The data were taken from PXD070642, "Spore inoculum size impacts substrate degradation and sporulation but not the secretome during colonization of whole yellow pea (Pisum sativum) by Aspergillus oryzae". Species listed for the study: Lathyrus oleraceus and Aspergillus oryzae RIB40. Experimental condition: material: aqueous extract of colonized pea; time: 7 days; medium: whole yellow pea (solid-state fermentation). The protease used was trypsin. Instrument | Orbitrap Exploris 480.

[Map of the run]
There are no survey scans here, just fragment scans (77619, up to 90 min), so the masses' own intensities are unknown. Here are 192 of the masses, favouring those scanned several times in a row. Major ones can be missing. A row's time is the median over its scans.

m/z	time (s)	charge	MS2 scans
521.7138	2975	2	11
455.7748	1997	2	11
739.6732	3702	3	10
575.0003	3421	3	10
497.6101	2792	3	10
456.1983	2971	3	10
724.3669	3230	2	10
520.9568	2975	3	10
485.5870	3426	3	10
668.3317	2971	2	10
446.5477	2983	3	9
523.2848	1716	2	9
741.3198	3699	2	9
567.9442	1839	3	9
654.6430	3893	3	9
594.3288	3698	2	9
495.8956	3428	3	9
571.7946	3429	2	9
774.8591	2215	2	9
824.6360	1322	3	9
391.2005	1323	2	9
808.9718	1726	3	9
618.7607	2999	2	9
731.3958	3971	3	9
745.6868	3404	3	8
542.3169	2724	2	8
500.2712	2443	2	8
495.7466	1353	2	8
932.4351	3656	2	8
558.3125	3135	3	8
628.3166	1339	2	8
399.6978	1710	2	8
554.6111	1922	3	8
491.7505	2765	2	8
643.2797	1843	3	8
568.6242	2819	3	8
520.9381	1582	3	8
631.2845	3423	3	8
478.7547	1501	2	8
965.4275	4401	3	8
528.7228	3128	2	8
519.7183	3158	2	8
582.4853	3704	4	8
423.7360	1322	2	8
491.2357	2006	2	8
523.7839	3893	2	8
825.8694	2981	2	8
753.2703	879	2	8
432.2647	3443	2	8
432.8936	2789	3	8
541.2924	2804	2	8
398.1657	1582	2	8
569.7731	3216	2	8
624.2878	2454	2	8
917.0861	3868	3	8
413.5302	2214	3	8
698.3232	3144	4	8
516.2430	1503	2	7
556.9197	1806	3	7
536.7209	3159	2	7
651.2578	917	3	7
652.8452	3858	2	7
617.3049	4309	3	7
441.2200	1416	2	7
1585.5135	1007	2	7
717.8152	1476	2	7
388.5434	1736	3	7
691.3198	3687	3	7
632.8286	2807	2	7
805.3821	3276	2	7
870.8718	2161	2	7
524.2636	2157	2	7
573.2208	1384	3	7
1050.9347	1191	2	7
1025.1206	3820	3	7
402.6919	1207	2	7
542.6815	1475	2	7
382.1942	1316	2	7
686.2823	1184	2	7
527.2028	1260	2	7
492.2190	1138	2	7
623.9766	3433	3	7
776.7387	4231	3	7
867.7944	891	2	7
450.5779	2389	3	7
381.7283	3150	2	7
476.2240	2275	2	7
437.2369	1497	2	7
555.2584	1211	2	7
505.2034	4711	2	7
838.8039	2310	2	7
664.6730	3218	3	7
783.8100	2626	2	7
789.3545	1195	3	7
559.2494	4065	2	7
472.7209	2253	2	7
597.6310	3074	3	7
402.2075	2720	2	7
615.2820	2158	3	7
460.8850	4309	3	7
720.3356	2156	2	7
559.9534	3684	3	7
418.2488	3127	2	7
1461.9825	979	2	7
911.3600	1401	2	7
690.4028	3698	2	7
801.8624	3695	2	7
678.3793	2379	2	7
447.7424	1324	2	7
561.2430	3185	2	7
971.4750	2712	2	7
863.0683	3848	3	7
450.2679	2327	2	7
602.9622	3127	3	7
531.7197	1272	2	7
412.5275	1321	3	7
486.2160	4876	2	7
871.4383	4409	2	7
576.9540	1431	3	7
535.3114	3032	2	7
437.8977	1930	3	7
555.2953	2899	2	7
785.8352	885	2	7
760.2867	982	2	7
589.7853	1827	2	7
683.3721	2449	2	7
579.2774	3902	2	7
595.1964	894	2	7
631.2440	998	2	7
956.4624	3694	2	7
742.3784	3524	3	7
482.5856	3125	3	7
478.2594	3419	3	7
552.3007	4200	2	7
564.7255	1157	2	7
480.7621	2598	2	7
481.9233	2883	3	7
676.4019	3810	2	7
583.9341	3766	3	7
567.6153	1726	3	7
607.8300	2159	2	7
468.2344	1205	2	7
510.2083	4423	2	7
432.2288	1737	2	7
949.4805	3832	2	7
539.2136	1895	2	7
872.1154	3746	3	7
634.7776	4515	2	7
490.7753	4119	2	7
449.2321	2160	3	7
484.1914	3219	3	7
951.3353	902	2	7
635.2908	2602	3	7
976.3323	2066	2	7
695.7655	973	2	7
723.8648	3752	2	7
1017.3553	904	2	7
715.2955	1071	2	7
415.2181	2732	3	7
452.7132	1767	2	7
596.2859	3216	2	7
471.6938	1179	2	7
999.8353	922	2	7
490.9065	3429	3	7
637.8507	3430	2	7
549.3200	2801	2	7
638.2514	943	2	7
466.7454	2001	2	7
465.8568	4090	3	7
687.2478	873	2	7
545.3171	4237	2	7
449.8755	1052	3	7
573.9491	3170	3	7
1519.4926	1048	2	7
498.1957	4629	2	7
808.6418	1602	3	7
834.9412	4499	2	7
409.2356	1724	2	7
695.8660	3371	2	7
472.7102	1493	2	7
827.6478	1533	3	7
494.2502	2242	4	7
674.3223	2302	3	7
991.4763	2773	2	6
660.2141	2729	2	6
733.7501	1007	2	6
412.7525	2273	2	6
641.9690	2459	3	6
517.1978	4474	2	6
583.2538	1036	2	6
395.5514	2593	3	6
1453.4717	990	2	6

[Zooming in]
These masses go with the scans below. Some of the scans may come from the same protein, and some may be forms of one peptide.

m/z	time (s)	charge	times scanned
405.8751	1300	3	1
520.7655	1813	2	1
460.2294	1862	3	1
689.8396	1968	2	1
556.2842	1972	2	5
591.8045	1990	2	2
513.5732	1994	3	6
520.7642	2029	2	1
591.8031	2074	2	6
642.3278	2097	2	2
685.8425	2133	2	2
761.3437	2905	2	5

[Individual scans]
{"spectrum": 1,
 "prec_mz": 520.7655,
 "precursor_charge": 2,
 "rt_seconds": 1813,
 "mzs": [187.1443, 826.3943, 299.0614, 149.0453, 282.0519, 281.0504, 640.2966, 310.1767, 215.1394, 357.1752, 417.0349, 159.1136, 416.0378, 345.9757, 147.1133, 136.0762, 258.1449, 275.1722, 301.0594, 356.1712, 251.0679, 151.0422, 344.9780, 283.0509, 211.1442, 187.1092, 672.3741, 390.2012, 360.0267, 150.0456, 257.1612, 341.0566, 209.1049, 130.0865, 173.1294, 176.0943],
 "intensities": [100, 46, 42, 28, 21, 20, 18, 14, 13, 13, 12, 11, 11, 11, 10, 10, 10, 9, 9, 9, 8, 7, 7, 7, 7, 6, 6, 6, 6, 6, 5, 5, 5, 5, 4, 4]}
Fragment ions: 147.1133: y1 +K, 275.1722: y2 +Q, 390.2012: y3 +D, 640.2966: y5 +SY, 826.3943: y7 +SV, 215.1394: b2 +TI, 130.0865: y1-NH3, 257.1612: y2-H2O, 258.1449: y2-NH3, 187.1443: a2, 159.1136: internal SV-CO, 187.1092: internal SV, 136.0762: immonium Y
Potential peptides:
1. TISVSYDQK [99%]
Source protein: DNA, SC026 (AO090026000357, Q2UF42)

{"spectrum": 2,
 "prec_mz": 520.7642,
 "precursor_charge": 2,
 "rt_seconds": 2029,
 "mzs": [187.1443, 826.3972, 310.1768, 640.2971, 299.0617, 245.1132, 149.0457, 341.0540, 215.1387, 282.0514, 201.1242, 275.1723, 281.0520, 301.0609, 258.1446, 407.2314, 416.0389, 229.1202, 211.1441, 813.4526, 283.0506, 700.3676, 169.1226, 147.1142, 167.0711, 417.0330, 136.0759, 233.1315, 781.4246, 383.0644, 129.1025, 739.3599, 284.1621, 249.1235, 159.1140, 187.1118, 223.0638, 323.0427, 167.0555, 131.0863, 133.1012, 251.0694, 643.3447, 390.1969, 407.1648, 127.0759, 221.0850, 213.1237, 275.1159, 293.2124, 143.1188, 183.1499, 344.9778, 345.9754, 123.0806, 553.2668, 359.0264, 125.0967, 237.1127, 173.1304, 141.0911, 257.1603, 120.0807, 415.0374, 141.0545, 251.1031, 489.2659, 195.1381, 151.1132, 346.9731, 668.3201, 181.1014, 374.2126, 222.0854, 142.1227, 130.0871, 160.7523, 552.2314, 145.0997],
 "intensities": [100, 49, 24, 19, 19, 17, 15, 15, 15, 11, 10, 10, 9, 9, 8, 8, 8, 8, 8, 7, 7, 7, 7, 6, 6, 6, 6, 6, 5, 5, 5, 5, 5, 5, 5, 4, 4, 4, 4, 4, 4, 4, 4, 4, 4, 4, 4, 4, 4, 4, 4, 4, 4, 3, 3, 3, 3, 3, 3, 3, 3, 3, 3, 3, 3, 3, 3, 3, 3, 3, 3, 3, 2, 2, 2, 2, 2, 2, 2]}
The same precursor as scan 1, but 4 min later. Shared peaks include scan 1's b2, y1, y2, y3, y5 and y7.
Fragment ions: 147.1142: y1 +K, 275.1723: y2 +Q, 390.1969: y3 +D, 553.2668: y4 +Y, 640.2971: y5 +S, 739.3599: y6 +V, 826.3972: y7 +S, 215.1387: b2 +TI, 129.1025: y1-H2O, 130.0871: y1-NH3, 257.1603: y2-H2O, 258.1446: y2-NH3, 284.1621: b3-H2O, 187.1443: a2, 136.0759: immonium Y
Potential peptides:
1. TISVSYDQK [99%]
Source protein: DNA, SC026 (AO090026000357, Q2UF42)

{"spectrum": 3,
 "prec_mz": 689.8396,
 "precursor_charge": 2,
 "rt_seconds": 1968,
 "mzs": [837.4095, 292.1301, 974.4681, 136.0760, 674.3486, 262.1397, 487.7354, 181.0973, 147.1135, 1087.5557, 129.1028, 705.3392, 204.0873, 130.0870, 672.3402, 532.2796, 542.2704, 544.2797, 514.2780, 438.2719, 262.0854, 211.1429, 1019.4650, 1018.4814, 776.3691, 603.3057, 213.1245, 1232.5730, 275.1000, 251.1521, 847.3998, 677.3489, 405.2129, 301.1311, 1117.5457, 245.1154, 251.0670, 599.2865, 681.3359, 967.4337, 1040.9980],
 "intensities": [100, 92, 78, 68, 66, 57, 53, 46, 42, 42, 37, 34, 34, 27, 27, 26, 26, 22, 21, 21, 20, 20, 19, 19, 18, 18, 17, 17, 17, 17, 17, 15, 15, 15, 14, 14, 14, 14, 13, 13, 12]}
Fragment ions: 147.1135: y1 +K, 262.1397: y2 +D, 532.2796: y5 +GNV, 603.3057: y6 +A, 674.3486: y7 +A, 837.4095: y8 +Y, 974.4681: y9 +H, 487.7354: y9^2, 1087.5557: y10 +L, 544.2797: y10^2, 292.1301: b2 +YQ, 405.2129: b3 +L, 542.2704: b4 +H, 705.3392: b5 +Y, 776.3691: b6 +A, 847.3998: b7 +A, 1018.4814: b9 +GN, 1117.5457: b10 +V, 1232.5730: b11 +D, 129.1028: y1-H2O, 130.0870: y1-NH3, 245.1154: y2-NH3, 275.1000: b2-NH3, 514.2780: a4, 681.3359: p-NH3^2, 251.1521: internal LH, 301.1311: internal HY, 136.0760: immonium Y
Potential peptides:
1. YQLHYAAGNVDK [99%]
Source protein: DNA, SC026 (AO090026000357, Q2UF42)

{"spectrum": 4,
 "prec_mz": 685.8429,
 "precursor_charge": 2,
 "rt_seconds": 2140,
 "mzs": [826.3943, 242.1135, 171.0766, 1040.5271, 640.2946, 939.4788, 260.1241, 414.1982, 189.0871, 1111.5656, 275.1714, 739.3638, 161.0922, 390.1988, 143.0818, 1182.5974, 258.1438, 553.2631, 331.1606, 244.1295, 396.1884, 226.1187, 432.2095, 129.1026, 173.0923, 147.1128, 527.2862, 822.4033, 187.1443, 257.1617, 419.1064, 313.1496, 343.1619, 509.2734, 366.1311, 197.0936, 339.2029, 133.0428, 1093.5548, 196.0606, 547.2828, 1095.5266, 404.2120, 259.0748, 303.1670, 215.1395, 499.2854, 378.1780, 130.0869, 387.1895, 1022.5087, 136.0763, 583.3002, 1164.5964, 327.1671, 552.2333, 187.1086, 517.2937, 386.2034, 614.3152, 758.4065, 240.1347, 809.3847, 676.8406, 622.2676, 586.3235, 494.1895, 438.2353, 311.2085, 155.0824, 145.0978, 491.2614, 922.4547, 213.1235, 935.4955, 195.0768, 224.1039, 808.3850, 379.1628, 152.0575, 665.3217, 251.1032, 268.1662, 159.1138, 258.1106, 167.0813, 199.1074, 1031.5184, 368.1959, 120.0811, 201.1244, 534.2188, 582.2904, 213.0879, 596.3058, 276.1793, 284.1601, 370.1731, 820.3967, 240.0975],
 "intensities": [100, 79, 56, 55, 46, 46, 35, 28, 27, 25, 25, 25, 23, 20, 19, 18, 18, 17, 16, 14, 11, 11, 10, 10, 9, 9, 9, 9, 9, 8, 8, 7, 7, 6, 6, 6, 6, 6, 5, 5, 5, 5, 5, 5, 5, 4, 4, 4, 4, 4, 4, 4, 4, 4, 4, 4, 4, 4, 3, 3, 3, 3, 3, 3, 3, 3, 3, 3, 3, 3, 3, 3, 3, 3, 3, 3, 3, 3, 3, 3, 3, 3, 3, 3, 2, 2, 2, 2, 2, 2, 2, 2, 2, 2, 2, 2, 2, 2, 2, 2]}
Relative to scan 1, the neutral mass is about 330.15 Da heavier. Recurring here: scan 1's y1, y2, y3, y5 and y7.
Fragment ions: 147.1128: y1 +K, 275.1714: y2 +Q, 390.1988: y3 +D, 553.2631: y4 +Y, 640.2946: y5 +S, 739.3638: y6 +V, 826.3943: y7 +S, 939.4788: y8 +I, 1040.5271: y9 +T, 1111.5656: y10 +A, 1182.5974: y11 +A, 189.0871: b2 +ST, 260.1241: b3 +A, 331.1606: b4 +A, 432.2095: b5 +T, 129.1026: y1-H2O, 130.0869: y1-NH3, 257.1617: y2-H2O, 258.1438: y2-NH3, 808.3850: y7-H2O, 922.4547: y8-NH3, 1022.5087: y9-H2O, 1093.5548: y10-H2O, 547.2828: y10-H2O^2, 1164.5964: y11-H2O, 171.0766: b2-H2O, 242.1135: b3-H2O, 313.1496: b4-H2O, 414.1982: b5-H2O, 527.2862: b6-H2O, 614.3152: b7-H2O, 161.0922: a2, 303.1670: a4, 404.2120: a5, 676.8406: p-H2O^2, 143.0818: internal AA, 145.0978: internal TA-CO, 155.0824: internal TA-H2O, 159.1138: internal SV-CO, 173.0923: internal TA, 187.1086: internal SV, 187.1443: internal TI-CO, 201.1244: internal IS, 215.1395: internal TI, 226.1187: internal TAA-H2O, 244.1295: internal TAA, 251.1032: internal SY, 366.1311: internal SYD, 494.1895: internal SYDQ, 136.0763: immonium Y
Potential peptides:
1. STAATISVSYDQK [99%]
Source protein: DNA, SC026 (AO090026000357, Q2UF42)

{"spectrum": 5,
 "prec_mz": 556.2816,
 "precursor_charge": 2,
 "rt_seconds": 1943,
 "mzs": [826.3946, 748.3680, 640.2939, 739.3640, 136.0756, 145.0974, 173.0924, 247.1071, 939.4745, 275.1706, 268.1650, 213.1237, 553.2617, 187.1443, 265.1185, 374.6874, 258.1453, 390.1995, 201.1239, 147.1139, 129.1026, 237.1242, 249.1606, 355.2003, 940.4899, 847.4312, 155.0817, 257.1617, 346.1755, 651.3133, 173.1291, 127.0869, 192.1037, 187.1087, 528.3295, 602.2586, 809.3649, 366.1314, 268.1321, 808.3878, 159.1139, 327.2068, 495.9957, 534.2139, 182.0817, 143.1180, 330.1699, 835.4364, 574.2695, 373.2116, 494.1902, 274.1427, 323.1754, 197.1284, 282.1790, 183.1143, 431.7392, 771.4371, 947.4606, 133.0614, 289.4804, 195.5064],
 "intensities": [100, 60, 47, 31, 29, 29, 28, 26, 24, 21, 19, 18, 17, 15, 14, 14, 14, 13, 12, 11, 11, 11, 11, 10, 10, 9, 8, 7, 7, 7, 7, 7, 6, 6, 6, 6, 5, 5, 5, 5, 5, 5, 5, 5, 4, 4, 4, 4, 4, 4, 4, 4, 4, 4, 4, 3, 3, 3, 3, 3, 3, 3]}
Relative to scan 1, the neutral mass is about 71.03 Da heavier. Shared peaks include that scan's y1, y2, y3, y5 and y7.
Fragment ions: 147.1139: y1 +K, 275.1706: y2 +Q, 390.1995: y3 +D, 553.2617: y4 +Y, 640.2939: y5 +S, 739.3640: y6 +V, 826.3946: y7 +S, 939.4745: y8 +I, 173.0924: b2 +AT, 373.2116: b4 +IS, 129.1026: y1-H2O, 257.1617: y2-H2O, 258.1453: y2-NH3, 808.3878: y7-H2O, 809.3649: y7-NH3, 155.0817: b2-H2O, 268.1650: b3-H2O, 355.2003: b4-H2O, 145.0974: a2, 159.1139: internal SV-CO, 173.1291: internal IS-CO, 183.1143: internal IS-H2O, 187.1087: internal SV, 201.1239: internal IS, 274.1427: internal SVS, 366.1314: internal SYD, 494.1902: internal SYDQ, 136.0756: immonium Y
Potential peptides:
1. ATISVSYDQK [99%]
Source protein: DNA, SC026 (AO090026000357, Q2UF42)

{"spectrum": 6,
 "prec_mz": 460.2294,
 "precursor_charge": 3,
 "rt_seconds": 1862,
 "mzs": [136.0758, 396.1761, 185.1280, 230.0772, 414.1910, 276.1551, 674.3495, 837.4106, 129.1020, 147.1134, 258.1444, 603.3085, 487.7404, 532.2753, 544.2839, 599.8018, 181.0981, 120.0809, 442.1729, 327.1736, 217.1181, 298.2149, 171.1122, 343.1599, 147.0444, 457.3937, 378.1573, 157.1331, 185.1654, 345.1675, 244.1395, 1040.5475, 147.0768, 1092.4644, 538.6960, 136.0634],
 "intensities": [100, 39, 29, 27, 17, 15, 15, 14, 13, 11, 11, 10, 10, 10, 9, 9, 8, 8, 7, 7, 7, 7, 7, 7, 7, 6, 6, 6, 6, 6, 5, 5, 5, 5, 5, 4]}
Same neutral mass as scan 3, in a different charge state, but 2 min earlier. Shared peaks include scan 3's y1, y5, y6, y7, y8, y9^2 and y10^2.
Fragment ions: 147.1134: y1 +K, 532.2753: y5, 603.3085: y6 +A, 674.3495: y7 +A, 837.4106: y8 +Y, 487.7404: y9^2 +H, 544.2839: y10^2 +L, 129.1020: y1-H2O, 599.8018: y11-NH3^2, 136.0758: immonium Y
Potential peptides:
1. YQLHYAAGNVDK [99%]
Source protein: DNA, SC026 (AO090026000357, Q2UF42)

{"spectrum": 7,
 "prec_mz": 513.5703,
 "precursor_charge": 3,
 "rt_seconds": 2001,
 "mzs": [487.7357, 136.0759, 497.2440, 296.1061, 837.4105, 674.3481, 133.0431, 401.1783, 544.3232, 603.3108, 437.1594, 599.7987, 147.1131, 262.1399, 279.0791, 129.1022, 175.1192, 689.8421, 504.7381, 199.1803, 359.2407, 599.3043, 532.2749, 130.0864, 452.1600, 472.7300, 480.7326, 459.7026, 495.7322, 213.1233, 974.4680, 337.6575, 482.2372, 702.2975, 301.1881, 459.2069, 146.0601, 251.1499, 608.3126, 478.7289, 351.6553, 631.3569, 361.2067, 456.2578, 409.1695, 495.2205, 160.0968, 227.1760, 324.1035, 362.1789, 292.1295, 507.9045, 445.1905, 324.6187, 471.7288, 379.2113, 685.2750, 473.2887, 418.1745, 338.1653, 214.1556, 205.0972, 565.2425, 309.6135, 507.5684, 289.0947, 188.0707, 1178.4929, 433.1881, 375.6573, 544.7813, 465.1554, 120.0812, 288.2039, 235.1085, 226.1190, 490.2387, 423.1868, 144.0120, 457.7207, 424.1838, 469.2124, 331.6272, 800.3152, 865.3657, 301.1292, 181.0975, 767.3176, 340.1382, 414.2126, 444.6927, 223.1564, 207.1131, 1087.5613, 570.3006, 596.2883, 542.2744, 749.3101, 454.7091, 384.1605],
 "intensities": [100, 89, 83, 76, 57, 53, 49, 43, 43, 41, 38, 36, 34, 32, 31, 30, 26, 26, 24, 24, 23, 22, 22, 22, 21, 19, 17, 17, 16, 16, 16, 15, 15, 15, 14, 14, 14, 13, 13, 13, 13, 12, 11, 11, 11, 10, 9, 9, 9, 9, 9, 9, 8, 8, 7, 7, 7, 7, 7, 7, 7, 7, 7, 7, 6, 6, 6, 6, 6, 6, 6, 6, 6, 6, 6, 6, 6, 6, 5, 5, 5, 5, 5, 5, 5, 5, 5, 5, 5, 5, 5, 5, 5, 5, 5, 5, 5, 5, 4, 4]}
Relative to scan 6, the neutral mass is about 160.02 Da heavier. Shared peaks include that scan's y1, y5, y6, y7, y8 and y9^2.
Fragment ions: 147.1131: y1 +K, 262.1399: y2 +D, 361.2067: y3 +V, 532.2749: y5 +GN, 603.3108: y6 +A, 674.3481: y7 +A, 837.4105: y8 +Y, 974.4680: y9 +H, 487.7357: y9^2, 1087.5613: y10 +L, 608.3126: y11^2 +Q, 689.8421: y12^2 +Y, 324.1035: b2 +C[Carbamidomethyl]Y, 452.1600: b3 +Q, 565.2425: b4 +L, 702.2975: b5 +H, 351.6553: b5^2, 865.3657: b6 +Y, 433.1881: b6^2, 1178.4929: b10, 129.1022: y1-H2O, 130.0864: y1-NH3, 478.7289: y9-H2O^2, 599.3043: y11-H2O^2, 599.7987: y11-NH3^2, 685.2750: b5-NH3, 424.1838: b6-H2O^2, 459.7026: b7-H2O^2, 495.2205: b8-H2O^2, 133.0431: a1, 296.1061: a2, 507.5684: p-H2O^3, 507.9045: p-NH3^3, 207.1131: internal YA-CO, 223.1564: internal LH-CO, 235.1085: internal YA, 251.1499: internal LH, 292.1295: internal YQ, 301.1292: internal HY, 379.2113: internal QLH, 414.2126: internal LHY, 542.2744: internal YQLH, 136.0759: immonium Y
Potential peptides:
1. C[Carbamidomethyl]YQLHYAAGNVDK [99%]
Source protein: DNA, SC026 (AO090026000357, Q2UF42)

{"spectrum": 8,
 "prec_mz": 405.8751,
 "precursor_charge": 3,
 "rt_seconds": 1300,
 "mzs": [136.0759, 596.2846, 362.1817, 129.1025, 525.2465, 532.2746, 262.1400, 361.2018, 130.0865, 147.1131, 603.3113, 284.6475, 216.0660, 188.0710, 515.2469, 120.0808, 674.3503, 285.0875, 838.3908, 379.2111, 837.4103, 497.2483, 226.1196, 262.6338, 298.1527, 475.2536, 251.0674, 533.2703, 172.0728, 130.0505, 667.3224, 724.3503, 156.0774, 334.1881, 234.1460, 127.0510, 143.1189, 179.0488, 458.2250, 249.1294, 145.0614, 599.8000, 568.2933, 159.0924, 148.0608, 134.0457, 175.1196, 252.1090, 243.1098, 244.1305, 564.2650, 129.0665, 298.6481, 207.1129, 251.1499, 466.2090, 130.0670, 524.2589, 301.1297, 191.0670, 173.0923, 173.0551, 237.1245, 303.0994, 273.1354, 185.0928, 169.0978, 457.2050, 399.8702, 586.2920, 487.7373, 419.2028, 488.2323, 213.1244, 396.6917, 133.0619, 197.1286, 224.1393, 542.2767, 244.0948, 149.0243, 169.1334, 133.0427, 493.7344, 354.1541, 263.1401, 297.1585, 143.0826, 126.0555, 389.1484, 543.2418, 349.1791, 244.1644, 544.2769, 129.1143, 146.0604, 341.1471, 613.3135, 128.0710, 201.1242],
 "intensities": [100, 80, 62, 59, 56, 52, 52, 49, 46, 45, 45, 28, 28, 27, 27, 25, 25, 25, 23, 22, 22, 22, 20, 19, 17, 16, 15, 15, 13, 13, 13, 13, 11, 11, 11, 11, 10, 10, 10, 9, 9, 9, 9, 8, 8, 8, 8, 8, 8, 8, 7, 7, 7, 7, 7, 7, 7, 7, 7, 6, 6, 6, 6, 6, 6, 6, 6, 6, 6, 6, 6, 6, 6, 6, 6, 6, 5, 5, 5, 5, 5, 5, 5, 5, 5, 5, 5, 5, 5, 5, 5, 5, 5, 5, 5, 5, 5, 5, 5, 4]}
Against scan 3, this peptide measures about 163.06 Da lighter. Shared peaks include scan 3's y1, y2, y5, y6, y7, y8, y9^2 and y10^2. Moved by the same mass: that scan's b4 to 379.2111 (b3 here), b5 to 542.2767 (b4 here), b6 to 613.3135 (b5 here).
Fragment ions: 147.1131: y1 +K, 262.1400: y2 +D, 361.2018: y3 +V, 475.2536: y4 +N, 532.2746: y5 +G, 603.3113: y6 +A, 674.3503: y7 +A, 837.4103: y8 +Y, 419.2028: y8^2, 487.7373: y9^2 +H, 544.2769: y10^2 +L, 379.2111: b3 +QLH, 542.2767: b4 +Y, 613.3135: b5 +A, 129.1025: y1-H2O, 130.0865: y1-NH3, 244.1305: y2-H2O, 458.2250: y4-NH3, 515.2469: y5-NH3, 586.2920: y6-NH3, 224.1393: b2-H2O, 362.1817: b3-NH3, 524.2589: b4-H2O, 525.2465: b4-NH3, 262.6338: b4-H2O^2, 596.2846: b5-NH3, 298.1527: b5-H2O^2, 298.6481: b5-NH3^2, 667.3224: b6-NH3, 724.3503: b7-NH3, 838.3908: b8-NH3, 399.8702: p-H2O^3, 129.0665: internal AG, 143.0826: internal AA, 172.0728: internal GN, 243.1098: internal AGN, 251.1499: internal LH, 273.1354: internal HY-CO, 301.1297: internal HY, 136.0759: immonium Y
Potential peptides:
1. QLHYAAGNVDK [99%]
Source protein: DNA, SC026 (AO090026000357, Q2UF42)

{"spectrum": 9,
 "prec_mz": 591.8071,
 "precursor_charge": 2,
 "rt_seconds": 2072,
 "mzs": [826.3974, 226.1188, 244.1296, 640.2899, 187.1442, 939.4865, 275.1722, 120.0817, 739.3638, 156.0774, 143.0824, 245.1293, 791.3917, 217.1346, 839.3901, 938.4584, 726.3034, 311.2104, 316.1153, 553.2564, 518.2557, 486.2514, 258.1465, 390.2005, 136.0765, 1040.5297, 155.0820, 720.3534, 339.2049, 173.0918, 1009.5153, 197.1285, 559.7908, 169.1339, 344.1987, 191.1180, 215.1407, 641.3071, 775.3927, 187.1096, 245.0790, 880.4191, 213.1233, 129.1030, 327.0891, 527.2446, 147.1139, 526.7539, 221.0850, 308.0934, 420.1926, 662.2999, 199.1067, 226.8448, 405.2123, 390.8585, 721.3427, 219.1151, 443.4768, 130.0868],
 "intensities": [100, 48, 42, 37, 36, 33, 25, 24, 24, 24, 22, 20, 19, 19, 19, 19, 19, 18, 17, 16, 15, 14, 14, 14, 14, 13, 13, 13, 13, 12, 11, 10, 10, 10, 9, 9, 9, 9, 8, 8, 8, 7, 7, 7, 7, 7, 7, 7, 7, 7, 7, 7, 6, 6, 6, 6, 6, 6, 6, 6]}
Compared with scan 5, the neutral mass is about 71.05 Da heavier. Shared peaks include scan 5's y1, y2, y3, y4, y5, y6, y7 and y8.
Fragment ions: 147.1139: y1 +K, 275.1722: y2 +Q, 390.2005: y3 +D, 553.2564: y4 +Y, 640.2899: y5 +S, 739.3638: y6 +V, 826.3974: y7 +S, 939.4865: y8 +I, 1040.5297: y9 +T, 143.0824: b2 +AA, 244.1296: b3 +T, 129.1030: y1-H2O, 130.0868: y1-NH3, 258.1465: y2-NH3, 226.1188: b3-H2O, 339.2049: b4-H2O, 775.3927: b8-H2O, 155.0820: internal AT-H2O, 173.0918: internal AT, 187.1096: internal SV, 187.1442: internal TI-CO, 197.1285: internal TI-H2O, 215.1407: internal TI, 136.0765: immonium Y
Potential peptides:
1. AATISVSYDQK [90%]
Source protein: DNA, SC026 (AO090026000357, Q2UF42)

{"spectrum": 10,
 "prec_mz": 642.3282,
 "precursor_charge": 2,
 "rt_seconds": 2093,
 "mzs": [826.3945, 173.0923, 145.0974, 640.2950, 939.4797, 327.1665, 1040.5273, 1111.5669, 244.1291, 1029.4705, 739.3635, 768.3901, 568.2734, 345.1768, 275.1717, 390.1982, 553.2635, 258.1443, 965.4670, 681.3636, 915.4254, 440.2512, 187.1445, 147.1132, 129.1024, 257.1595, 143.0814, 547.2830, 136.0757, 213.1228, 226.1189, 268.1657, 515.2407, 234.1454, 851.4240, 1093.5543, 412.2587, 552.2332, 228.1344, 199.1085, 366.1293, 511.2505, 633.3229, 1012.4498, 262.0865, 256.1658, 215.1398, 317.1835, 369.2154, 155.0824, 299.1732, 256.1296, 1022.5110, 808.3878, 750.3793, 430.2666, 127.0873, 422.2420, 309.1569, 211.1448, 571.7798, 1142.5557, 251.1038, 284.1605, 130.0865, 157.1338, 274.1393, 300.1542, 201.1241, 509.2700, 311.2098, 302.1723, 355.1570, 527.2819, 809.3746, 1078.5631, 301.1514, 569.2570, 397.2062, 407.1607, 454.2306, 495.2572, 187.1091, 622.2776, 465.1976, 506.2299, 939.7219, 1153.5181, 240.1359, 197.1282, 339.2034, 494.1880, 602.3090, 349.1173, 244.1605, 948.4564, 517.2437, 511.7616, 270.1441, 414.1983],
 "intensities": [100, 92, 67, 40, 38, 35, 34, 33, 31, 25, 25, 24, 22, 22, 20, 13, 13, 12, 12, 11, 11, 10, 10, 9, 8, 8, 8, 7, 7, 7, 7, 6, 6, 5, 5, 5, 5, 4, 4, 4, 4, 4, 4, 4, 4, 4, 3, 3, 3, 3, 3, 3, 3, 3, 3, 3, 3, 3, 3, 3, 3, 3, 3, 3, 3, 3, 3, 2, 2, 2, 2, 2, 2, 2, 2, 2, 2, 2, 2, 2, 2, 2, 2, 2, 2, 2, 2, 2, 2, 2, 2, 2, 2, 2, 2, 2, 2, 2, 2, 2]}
Relative to scan 4, the neutral mass is about 87.03 Da lighter. Shared peaks include that scan's y3, y4, y5, y6, y7, y8, y9 and y10. Shifted by that mass: scan 4's b3 to 173.0923 (b2 here), b4 to 244.1291 (b3 here), b5 to 345.1768 (b4 here).
Fragment ions: 147.1132: y1 +K, 275.1717: y2 +Q, 390.1982: y3 +D, 553.2635: y4 +Y, 640.2950: y5 +S, 739.3635: y6 +V, 826.3945: y7 +S, 939.4797: y8 +I, 1040.5273: y9 +T, 1111.5669: y10 +A, 173.0923: b2 +TA, 244.1291: b3 +A, 345.1768: b4 +T, 129.1024: y1-H2O, 130.0865: y1-NH3, 257.1595: y2-H2O, 258.1443: y2-NH3, 622.2776: y5-H2O, 808.3878: y7-H2O, 809.3746: y7-NH3, 1022.5110: y9-H2O, 511.7616: y9-H2O^2, 1093.5543: y10-H2O, 547.2830: y10-H2O^2, 155.0824: b2-H2O, 226.1189: b3-H2O, 327.1665: b4-H2O, 440.2512: b5-H2O, 527.2819: b6-H2O, 145.0974: a2, 317.1835: a4, 633.3229: p-H2O^2, 143.0814: internal AA, 187.1091: internal SV, 187.1445: internal TI-CO, 197.1282: internal TI-H2O, 201.1241: internal IS, 215.1398: internal TI, 251.1038: internal SY, 256.1296: internal SVS-H2O, 274.1393: internal SVS, 284.1605: internal TIS-H2O, 302.1723: internal TIS, 366.1293: internal SYD, 465.1976: internal VSYD, 494.1880: internal SYDQ, 136.0757: immonium Y
Potential peptides:
1. TAATISVSYDQK [99%]
Source protein: DNA, SC026 (AO090026000357, Q2UF42)

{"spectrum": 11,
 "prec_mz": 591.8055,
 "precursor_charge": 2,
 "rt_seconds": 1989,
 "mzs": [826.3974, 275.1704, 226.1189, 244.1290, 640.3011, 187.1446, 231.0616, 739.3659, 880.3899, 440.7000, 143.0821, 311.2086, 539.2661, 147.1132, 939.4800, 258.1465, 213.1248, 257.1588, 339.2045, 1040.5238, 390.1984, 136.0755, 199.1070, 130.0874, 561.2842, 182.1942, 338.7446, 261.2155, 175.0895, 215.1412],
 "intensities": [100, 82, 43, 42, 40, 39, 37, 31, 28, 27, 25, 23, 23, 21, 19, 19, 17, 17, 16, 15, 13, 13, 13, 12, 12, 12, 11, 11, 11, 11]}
The same precursor as scan 9. The peaks in common include that scan's y1, y2, y3, y5, y6, y7, y8 and y9.
Fragment ions: 147.1132: y1 +K, 275.1704: y2 +Q, 390.1984: y3 +D, 640.3011: y5 +SY, 739.3659: y6 +V, 826.3974: y7 +S, 939.4800: y8 +I, 1040.5238: y9 +T, 143.0821: b2 +AA, 244.1290: b3 +T, 130.0874: y1-NH3, 258.1465: y2-NH3, 226.1189: b3-H2O, 339.2045: b4-H2O, 187.1446: internal TI-CO, 215.1412: internal TI, 136.0755: immonium Y
Potential peptides:
1. AATISVSYDQK [99%]
Source protein: DNA, SC026 (AO090026000357, Q2UF42)

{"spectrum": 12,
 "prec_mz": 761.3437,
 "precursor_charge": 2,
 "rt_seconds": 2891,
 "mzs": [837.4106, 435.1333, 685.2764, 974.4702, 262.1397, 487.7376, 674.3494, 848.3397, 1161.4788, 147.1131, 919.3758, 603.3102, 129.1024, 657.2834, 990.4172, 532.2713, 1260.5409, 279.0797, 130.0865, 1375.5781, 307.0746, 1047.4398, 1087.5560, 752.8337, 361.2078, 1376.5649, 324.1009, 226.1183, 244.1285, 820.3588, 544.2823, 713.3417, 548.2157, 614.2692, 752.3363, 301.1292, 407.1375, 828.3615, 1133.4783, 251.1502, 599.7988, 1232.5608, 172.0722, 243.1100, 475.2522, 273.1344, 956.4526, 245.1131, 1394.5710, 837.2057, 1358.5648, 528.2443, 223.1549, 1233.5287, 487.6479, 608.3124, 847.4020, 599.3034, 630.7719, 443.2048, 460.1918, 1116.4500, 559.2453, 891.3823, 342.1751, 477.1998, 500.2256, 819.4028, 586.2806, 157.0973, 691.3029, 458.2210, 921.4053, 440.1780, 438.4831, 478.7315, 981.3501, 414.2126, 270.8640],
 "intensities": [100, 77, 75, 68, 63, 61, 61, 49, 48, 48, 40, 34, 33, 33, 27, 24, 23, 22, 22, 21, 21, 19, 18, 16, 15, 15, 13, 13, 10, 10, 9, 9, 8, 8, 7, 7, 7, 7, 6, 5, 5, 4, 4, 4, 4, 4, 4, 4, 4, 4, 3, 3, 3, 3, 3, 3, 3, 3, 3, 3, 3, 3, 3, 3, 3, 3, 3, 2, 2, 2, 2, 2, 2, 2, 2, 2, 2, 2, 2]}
Relative to scan 7, the neutral mass is about 17.02 Da lighter. The peaks in common include that scan's y5, y6, y7, y8, y9, y9^2, y10 and y11^2. Moved by the same mass: scan 7's b3 to 435.1333, b4 to 548.2157, b5 to 685.2764, b6 to 848.3397, b10 to 1161.4788.
Fragment ions: 147.1131: y1 +K, 262.1397: y2 +D, 361.2078: y3 +V, 475.2522: y4 +N, 532.2713: y5 +G, 603.3102: y6 +A, 674.3494: y7 +A, 837.4106: y8 +Y, 974.4702: y9 +H, 487.7376: y9^2, 1087.5560: y10 +L, 544.2823: y10^2, 608.3124: y11^2 +Q, 307.0746: b2 +C[Pyro-carbamidomethyl]Y, 435.1333: b3 +Q, 548.2157: b4 +L, 685.2764: b5 +H, 848.3397: b6 +Y, 919.3758: b7 +A, 460.1918: b7^2, 990.4172: b8 +A, 1047.4398: b9 +G, 1161.4788: b10 +N, 1260.5409: b11 +V, 630.7719: b11^2, 1375.5781: b12 +D, 129.1024: y1-H2O, 130.0865: y1-NH3, 244.1285: y2-H2O, 245.1131: y2-NH3, 458.2210: y4-NH3, 586.2806: y6-NH3, 819.4028: y8-H2O, 956.4526: y9-H2O, 478.7315: y9-H2O^2, 599.3034: y11-H2O^2, 599.7988: y11-NH3^2, 279.0797: a2, 407.1375: a3, 657.2834: a5, 891.3823: a7, 1133.4783: a10, 752.3363: p-H2O^2, 752.8337: p-NH3^2, 172.0722: internal GN, 223.1549: internal LH-CO, 243.1100: internal AGN, 251.1502: internal LH, 273.1344: internal HY-CO, 301.1292: internal HY, 342.1751: internal AGNV, 414.2126: internal LHY, 443.2048: internal HYAA
Potential peptides:
1. C[Pyro-carbamidomethyl]YQLHYAAGNVDK [75%]
Source protein: DNA, SC026 (AO090026000357, Q2UF42), if the peptide is right

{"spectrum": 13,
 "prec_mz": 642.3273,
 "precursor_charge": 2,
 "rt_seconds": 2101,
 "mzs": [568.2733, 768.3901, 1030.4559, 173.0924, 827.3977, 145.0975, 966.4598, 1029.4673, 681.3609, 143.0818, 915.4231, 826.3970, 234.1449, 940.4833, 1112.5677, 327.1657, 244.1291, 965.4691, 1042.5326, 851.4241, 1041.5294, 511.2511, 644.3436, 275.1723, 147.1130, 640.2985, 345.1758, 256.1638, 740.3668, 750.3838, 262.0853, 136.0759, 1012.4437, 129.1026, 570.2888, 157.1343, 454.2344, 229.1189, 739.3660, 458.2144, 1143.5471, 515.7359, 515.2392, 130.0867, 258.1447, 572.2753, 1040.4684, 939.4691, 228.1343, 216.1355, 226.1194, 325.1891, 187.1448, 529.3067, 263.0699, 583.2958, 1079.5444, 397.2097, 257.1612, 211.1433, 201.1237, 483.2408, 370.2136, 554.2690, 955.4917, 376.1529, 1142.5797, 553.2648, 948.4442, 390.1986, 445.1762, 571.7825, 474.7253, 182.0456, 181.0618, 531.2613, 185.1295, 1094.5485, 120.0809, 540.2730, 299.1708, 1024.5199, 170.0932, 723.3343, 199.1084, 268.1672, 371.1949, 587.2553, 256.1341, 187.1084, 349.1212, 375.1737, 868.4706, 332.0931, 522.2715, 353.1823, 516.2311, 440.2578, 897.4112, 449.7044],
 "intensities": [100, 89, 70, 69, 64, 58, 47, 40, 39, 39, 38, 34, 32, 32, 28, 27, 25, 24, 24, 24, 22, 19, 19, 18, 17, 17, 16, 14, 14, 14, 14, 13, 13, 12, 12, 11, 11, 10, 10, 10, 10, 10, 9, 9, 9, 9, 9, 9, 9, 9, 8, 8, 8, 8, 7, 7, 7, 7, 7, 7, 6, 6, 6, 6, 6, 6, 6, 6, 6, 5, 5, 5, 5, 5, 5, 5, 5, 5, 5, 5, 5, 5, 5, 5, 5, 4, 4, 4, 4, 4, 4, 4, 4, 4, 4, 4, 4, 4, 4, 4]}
Same precursor as scan 10 and at about the same time. Shared peaks include scan 10's y1, y2, y3, y4, y5, y6, y7 and y8.
Fragment ions: 147.1130: y1 +K, 275.1723: y2 +Q, 390.1986: y3 +D, 553.2648: y4 +Y, 640.2985: y5 +S, 739.3660: y6 +V, 826.3970: y7 +S, 939.4691: y8 +I, 173.0924: b2 +TA, 244.1291: b3 +A, 345.1758: b4 +T, 129.1026: y1-H2O, 130.0867: y1-NH3, 257.1612: y2-H2O, 258.1447: y2-NH3, 1094.5485: y10-NH3, 583.2958: y11-NH3^2, 226.1194: b3-H2O, 327.1657: b4-H2O, 440.2578: b5-H2O, 145.0975: a2, 216.1355: a3, 136.0759: immonium Y
Potential peptides:
1. TAATISVSYDQK [99%]
Source protein: DNA, SC026 (AO090026000357, Q2UF42)

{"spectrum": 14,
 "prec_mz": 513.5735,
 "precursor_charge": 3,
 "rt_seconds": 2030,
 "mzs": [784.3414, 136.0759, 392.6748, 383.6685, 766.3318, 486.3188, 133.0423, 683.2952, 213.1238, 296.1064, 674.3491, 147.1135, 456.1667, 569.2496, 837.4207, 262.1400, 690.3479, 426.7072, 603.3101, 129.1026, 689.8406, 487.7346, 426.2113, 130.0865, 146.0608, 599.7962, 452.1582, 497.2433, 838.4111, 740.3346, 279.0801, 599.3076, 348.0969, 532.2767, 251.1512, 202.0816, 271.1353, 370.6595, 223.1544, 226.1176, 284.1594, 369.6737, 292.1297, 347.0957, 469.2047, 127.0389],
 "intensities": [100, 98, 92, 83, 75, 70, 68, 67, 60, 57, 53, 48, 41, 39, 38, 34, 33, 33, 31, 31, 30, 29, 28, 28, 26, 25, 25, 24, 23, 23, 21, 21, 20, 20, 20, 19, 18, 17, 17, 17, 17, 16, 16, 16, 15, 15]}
Same precursor as scan 7 and at about the same time. Recurring here: that scan's y1, y2, y5, y6, y7, y8, y9^2 and y12^2.
Fragment ions: 147.1135: y1 +K, 262.1400: y2 +D, 532.2767: y5 +GNV, 603.3101: y6 +A, 674.3491: y7 +A, 837.4207: y8 +Y, 487.7346: y9^2 +H, 689.8406: y12^2 +YQL, 452.1582: b3 +C[Carbamidomethyl]YQ, 129.1026: y1-H2O, 130.0865: y1-NH3, 599.3076: y11-H2O^2, 599.7962: y11-NH3^2, 133.0423: a1, 296.1064: a2, 136.0759: immonium Y, 690.3479: y12^2 isotope
Potential peptides:
1. C[Carbamidomethyl]YQLHYAAGNVDK [99%]
Source protein: DNA, SC026 (AO090026000357, Q2UF42)

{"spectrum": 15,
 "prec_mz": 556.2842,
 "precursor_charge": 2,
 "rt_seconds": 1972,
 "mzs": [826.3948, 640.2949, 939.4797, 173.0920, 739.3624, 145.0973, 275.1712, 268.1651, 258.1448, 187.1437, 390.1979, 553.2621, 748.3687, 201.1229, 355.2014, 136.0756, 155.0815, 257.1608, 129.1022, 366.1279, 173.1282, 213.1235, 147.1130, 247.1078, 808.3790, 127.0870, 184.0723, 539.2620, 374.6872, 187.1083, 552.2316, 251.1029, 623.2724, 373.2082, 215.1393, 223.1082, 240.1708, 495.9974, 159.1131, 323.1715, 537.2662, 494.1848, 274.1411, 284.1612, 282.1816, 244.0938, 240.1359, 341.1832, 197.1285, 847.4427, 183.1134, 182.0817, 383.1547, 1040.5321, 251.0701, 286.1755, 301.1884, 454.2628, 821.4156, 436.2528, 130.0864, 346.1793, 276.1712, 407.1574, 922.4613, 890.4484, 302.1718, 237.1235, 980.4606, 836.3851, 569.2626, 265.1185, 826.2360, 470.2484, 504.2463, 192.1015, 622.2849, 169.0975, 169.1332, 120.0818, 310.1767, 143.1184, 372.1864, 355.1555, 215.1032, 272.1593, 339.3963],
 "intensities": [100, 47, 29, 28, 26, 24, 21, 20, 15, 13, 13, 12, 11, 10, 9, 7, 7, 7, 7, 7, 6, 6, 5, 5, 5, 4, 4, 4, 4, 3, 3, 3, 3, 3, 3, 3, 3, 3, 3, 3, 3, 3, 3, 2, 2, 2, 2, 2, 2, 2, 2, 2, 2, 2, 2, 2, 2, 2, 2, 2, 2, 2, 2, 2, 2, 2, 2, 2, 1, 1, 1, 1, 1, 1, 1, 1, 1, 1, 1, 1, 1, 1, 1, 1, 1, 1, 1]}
Same precursor as scan 5 and at about the same time. Shared peaks include scan 5's y1, y2, y3, y4, y5, y6, y7 and y8.
Fragment ions: 147.1130: y1 +K, 275.1712: y2 +Q, 390.1979: y3 +D, 553.2621: y4 +Y, 640.2949: y5 +S, 739.3624: y6 +V, 826.3948: y7 +S, 939.4797: y8 +I, 1040.5321: y9 +T, 173.0920: b2 +AT, 286.1755: b3 +I, 373.2082: b4 +S, 129.1022: y1-H2O, 130.0864: y1-NH3, 257.1608: y2-H2O, 258.1448: y2-NH3, 372.1864: y3-H2O, 622.2849: y5-H2O, 623.2724: y5-NH3, 808.3790: y7-H2O, 155.0815: b2-H2O, 268.1651: b3-H2O, 355.2014: b4-H2O, 454.2628: b5-H2O, 145.0973: a2, 159.1131: internal SV-CO, 169.0975: internal SV-H2O, 173.1282: internal IS-CO, 183.1134: internal IS-H2O, 187.1083: internal SV, 187.1437: internal TI-CO, 197.1285: internal TI-H2O, 201.1229: internal IS, 215.1393: internal TI, 223.1082: internal SY-CO, 244.0938: internal DQ, 251.1029: internal SY, 274.1411: internal SVS, 284.1612: internal TIS-H2O, 302.1718: internal TIS, 366.1279: internal SYD, 407.1574: internal YDQ, 494.1848: internal SYDQ, 136.0756: immonium Y
Potential peptides:
1. ATISVSYDQK [99%]
Source protein: DNA, SC026 (AO090026000357, Q2UF42)

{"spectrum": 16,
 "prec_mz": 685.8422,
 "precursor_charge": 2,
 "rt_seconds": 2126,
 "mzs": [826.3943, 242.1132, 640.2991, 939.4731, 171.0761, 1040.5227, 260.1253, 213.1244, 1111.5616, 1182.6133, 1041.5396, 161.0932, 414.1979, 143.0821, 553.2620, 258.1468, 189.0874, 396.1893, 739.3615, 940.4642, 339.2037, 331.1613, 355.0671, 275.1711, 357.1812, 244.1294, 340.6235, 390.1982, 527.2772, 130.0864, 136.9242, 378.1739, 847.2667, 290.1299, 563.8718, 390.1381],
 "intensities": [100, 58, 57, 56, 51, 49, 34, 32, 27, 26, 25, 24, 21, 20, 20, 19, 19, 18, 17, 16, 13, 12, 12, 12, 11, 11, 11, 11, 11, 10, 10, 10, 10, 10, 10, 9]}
Same precursor as scan 4 and at about the same time. The peaks in common include scan 4's y3, y4, y5, y6, y7, y8, y9 and y10.
Fragment ions: 275.1711: y2 +QK, 390.1982: y3 +D, 553.2620: y4 +Y, 640.2991: y5 +S, 739.3615: y6 +V, 826.3943: y7 +S, 939.4731: y8 +I, 1040.5227: y9 +T, 1111.5616: y10 +A, 189.0874: b2 +ST, 260.1253: b3 +A, 331.1613: b4 +A, 130.0864: y1-NH3, 258.1468: y2-NH3, 171.0761: b2-H2O, 242.1132: b3-H2O, 414.1979: b5-H2O, 527.2772: b6-H2O, 161.0932: a2, 143.0821: internal AA, 244.1294: internal TAA
Potential peptides:
1. STAATISVSYDQK [99%]
Source protein: DNA, SC026 (AO090026000357, Q2UF42)

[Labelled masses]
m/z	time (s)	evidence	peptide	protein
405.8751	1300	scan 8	QLHYAAGNVDK	DNA, SC026 (Q2UF42)
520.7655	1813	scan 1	TISVSYDQK	DNA, SC026 (Q2UF42)
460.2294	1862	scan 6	YQLHYAAGNVDK	DNA, SC026 (Q2UF42)
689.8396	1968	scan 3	YQLHYAAGNVDK	DNA, SC026 (Q2UF42)
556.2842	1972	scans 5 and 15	ATISVSYDQK	DNA, SC026 (Q2UF42)
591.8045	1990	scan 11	AATISVSYDQK	DNA, SC026 (Q2UF42)
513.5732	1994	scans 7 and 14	C[Carbamidomethyl]YQLHYAAGNVDK	DNA, SC026 (Q2UF42)
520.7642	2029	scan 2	TISVSYDQK	DNA, SC026 (Q2UF42)
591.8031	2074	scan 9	AATISVSYDQK	DNA, SC026 (Q2UF42)
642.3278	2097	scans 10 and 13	TAATISVSYDQK	DNA, SC026 (Q2UF42)
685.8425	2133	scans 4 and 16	STAATISVSYDQK	DNA, SC026 (Q2UF42)
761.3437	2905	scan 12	C[Pyro-carbamidomethyl]YQLHYAAGNVDK (uncertain)	DNA, SC026 (Q2UF42), if the peptide is right

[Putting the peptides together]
- Scans 1, 2, 3, 4, 5, 6, 7, 8, 9, 10, 11, 13, 14, 15 and 16: 8 peptides of DNA, SC026 (AO090026000357, Q2UF42). These scans cover residues 28-40 and 94-106 of its 156 residues. Scan 12 may belong here too.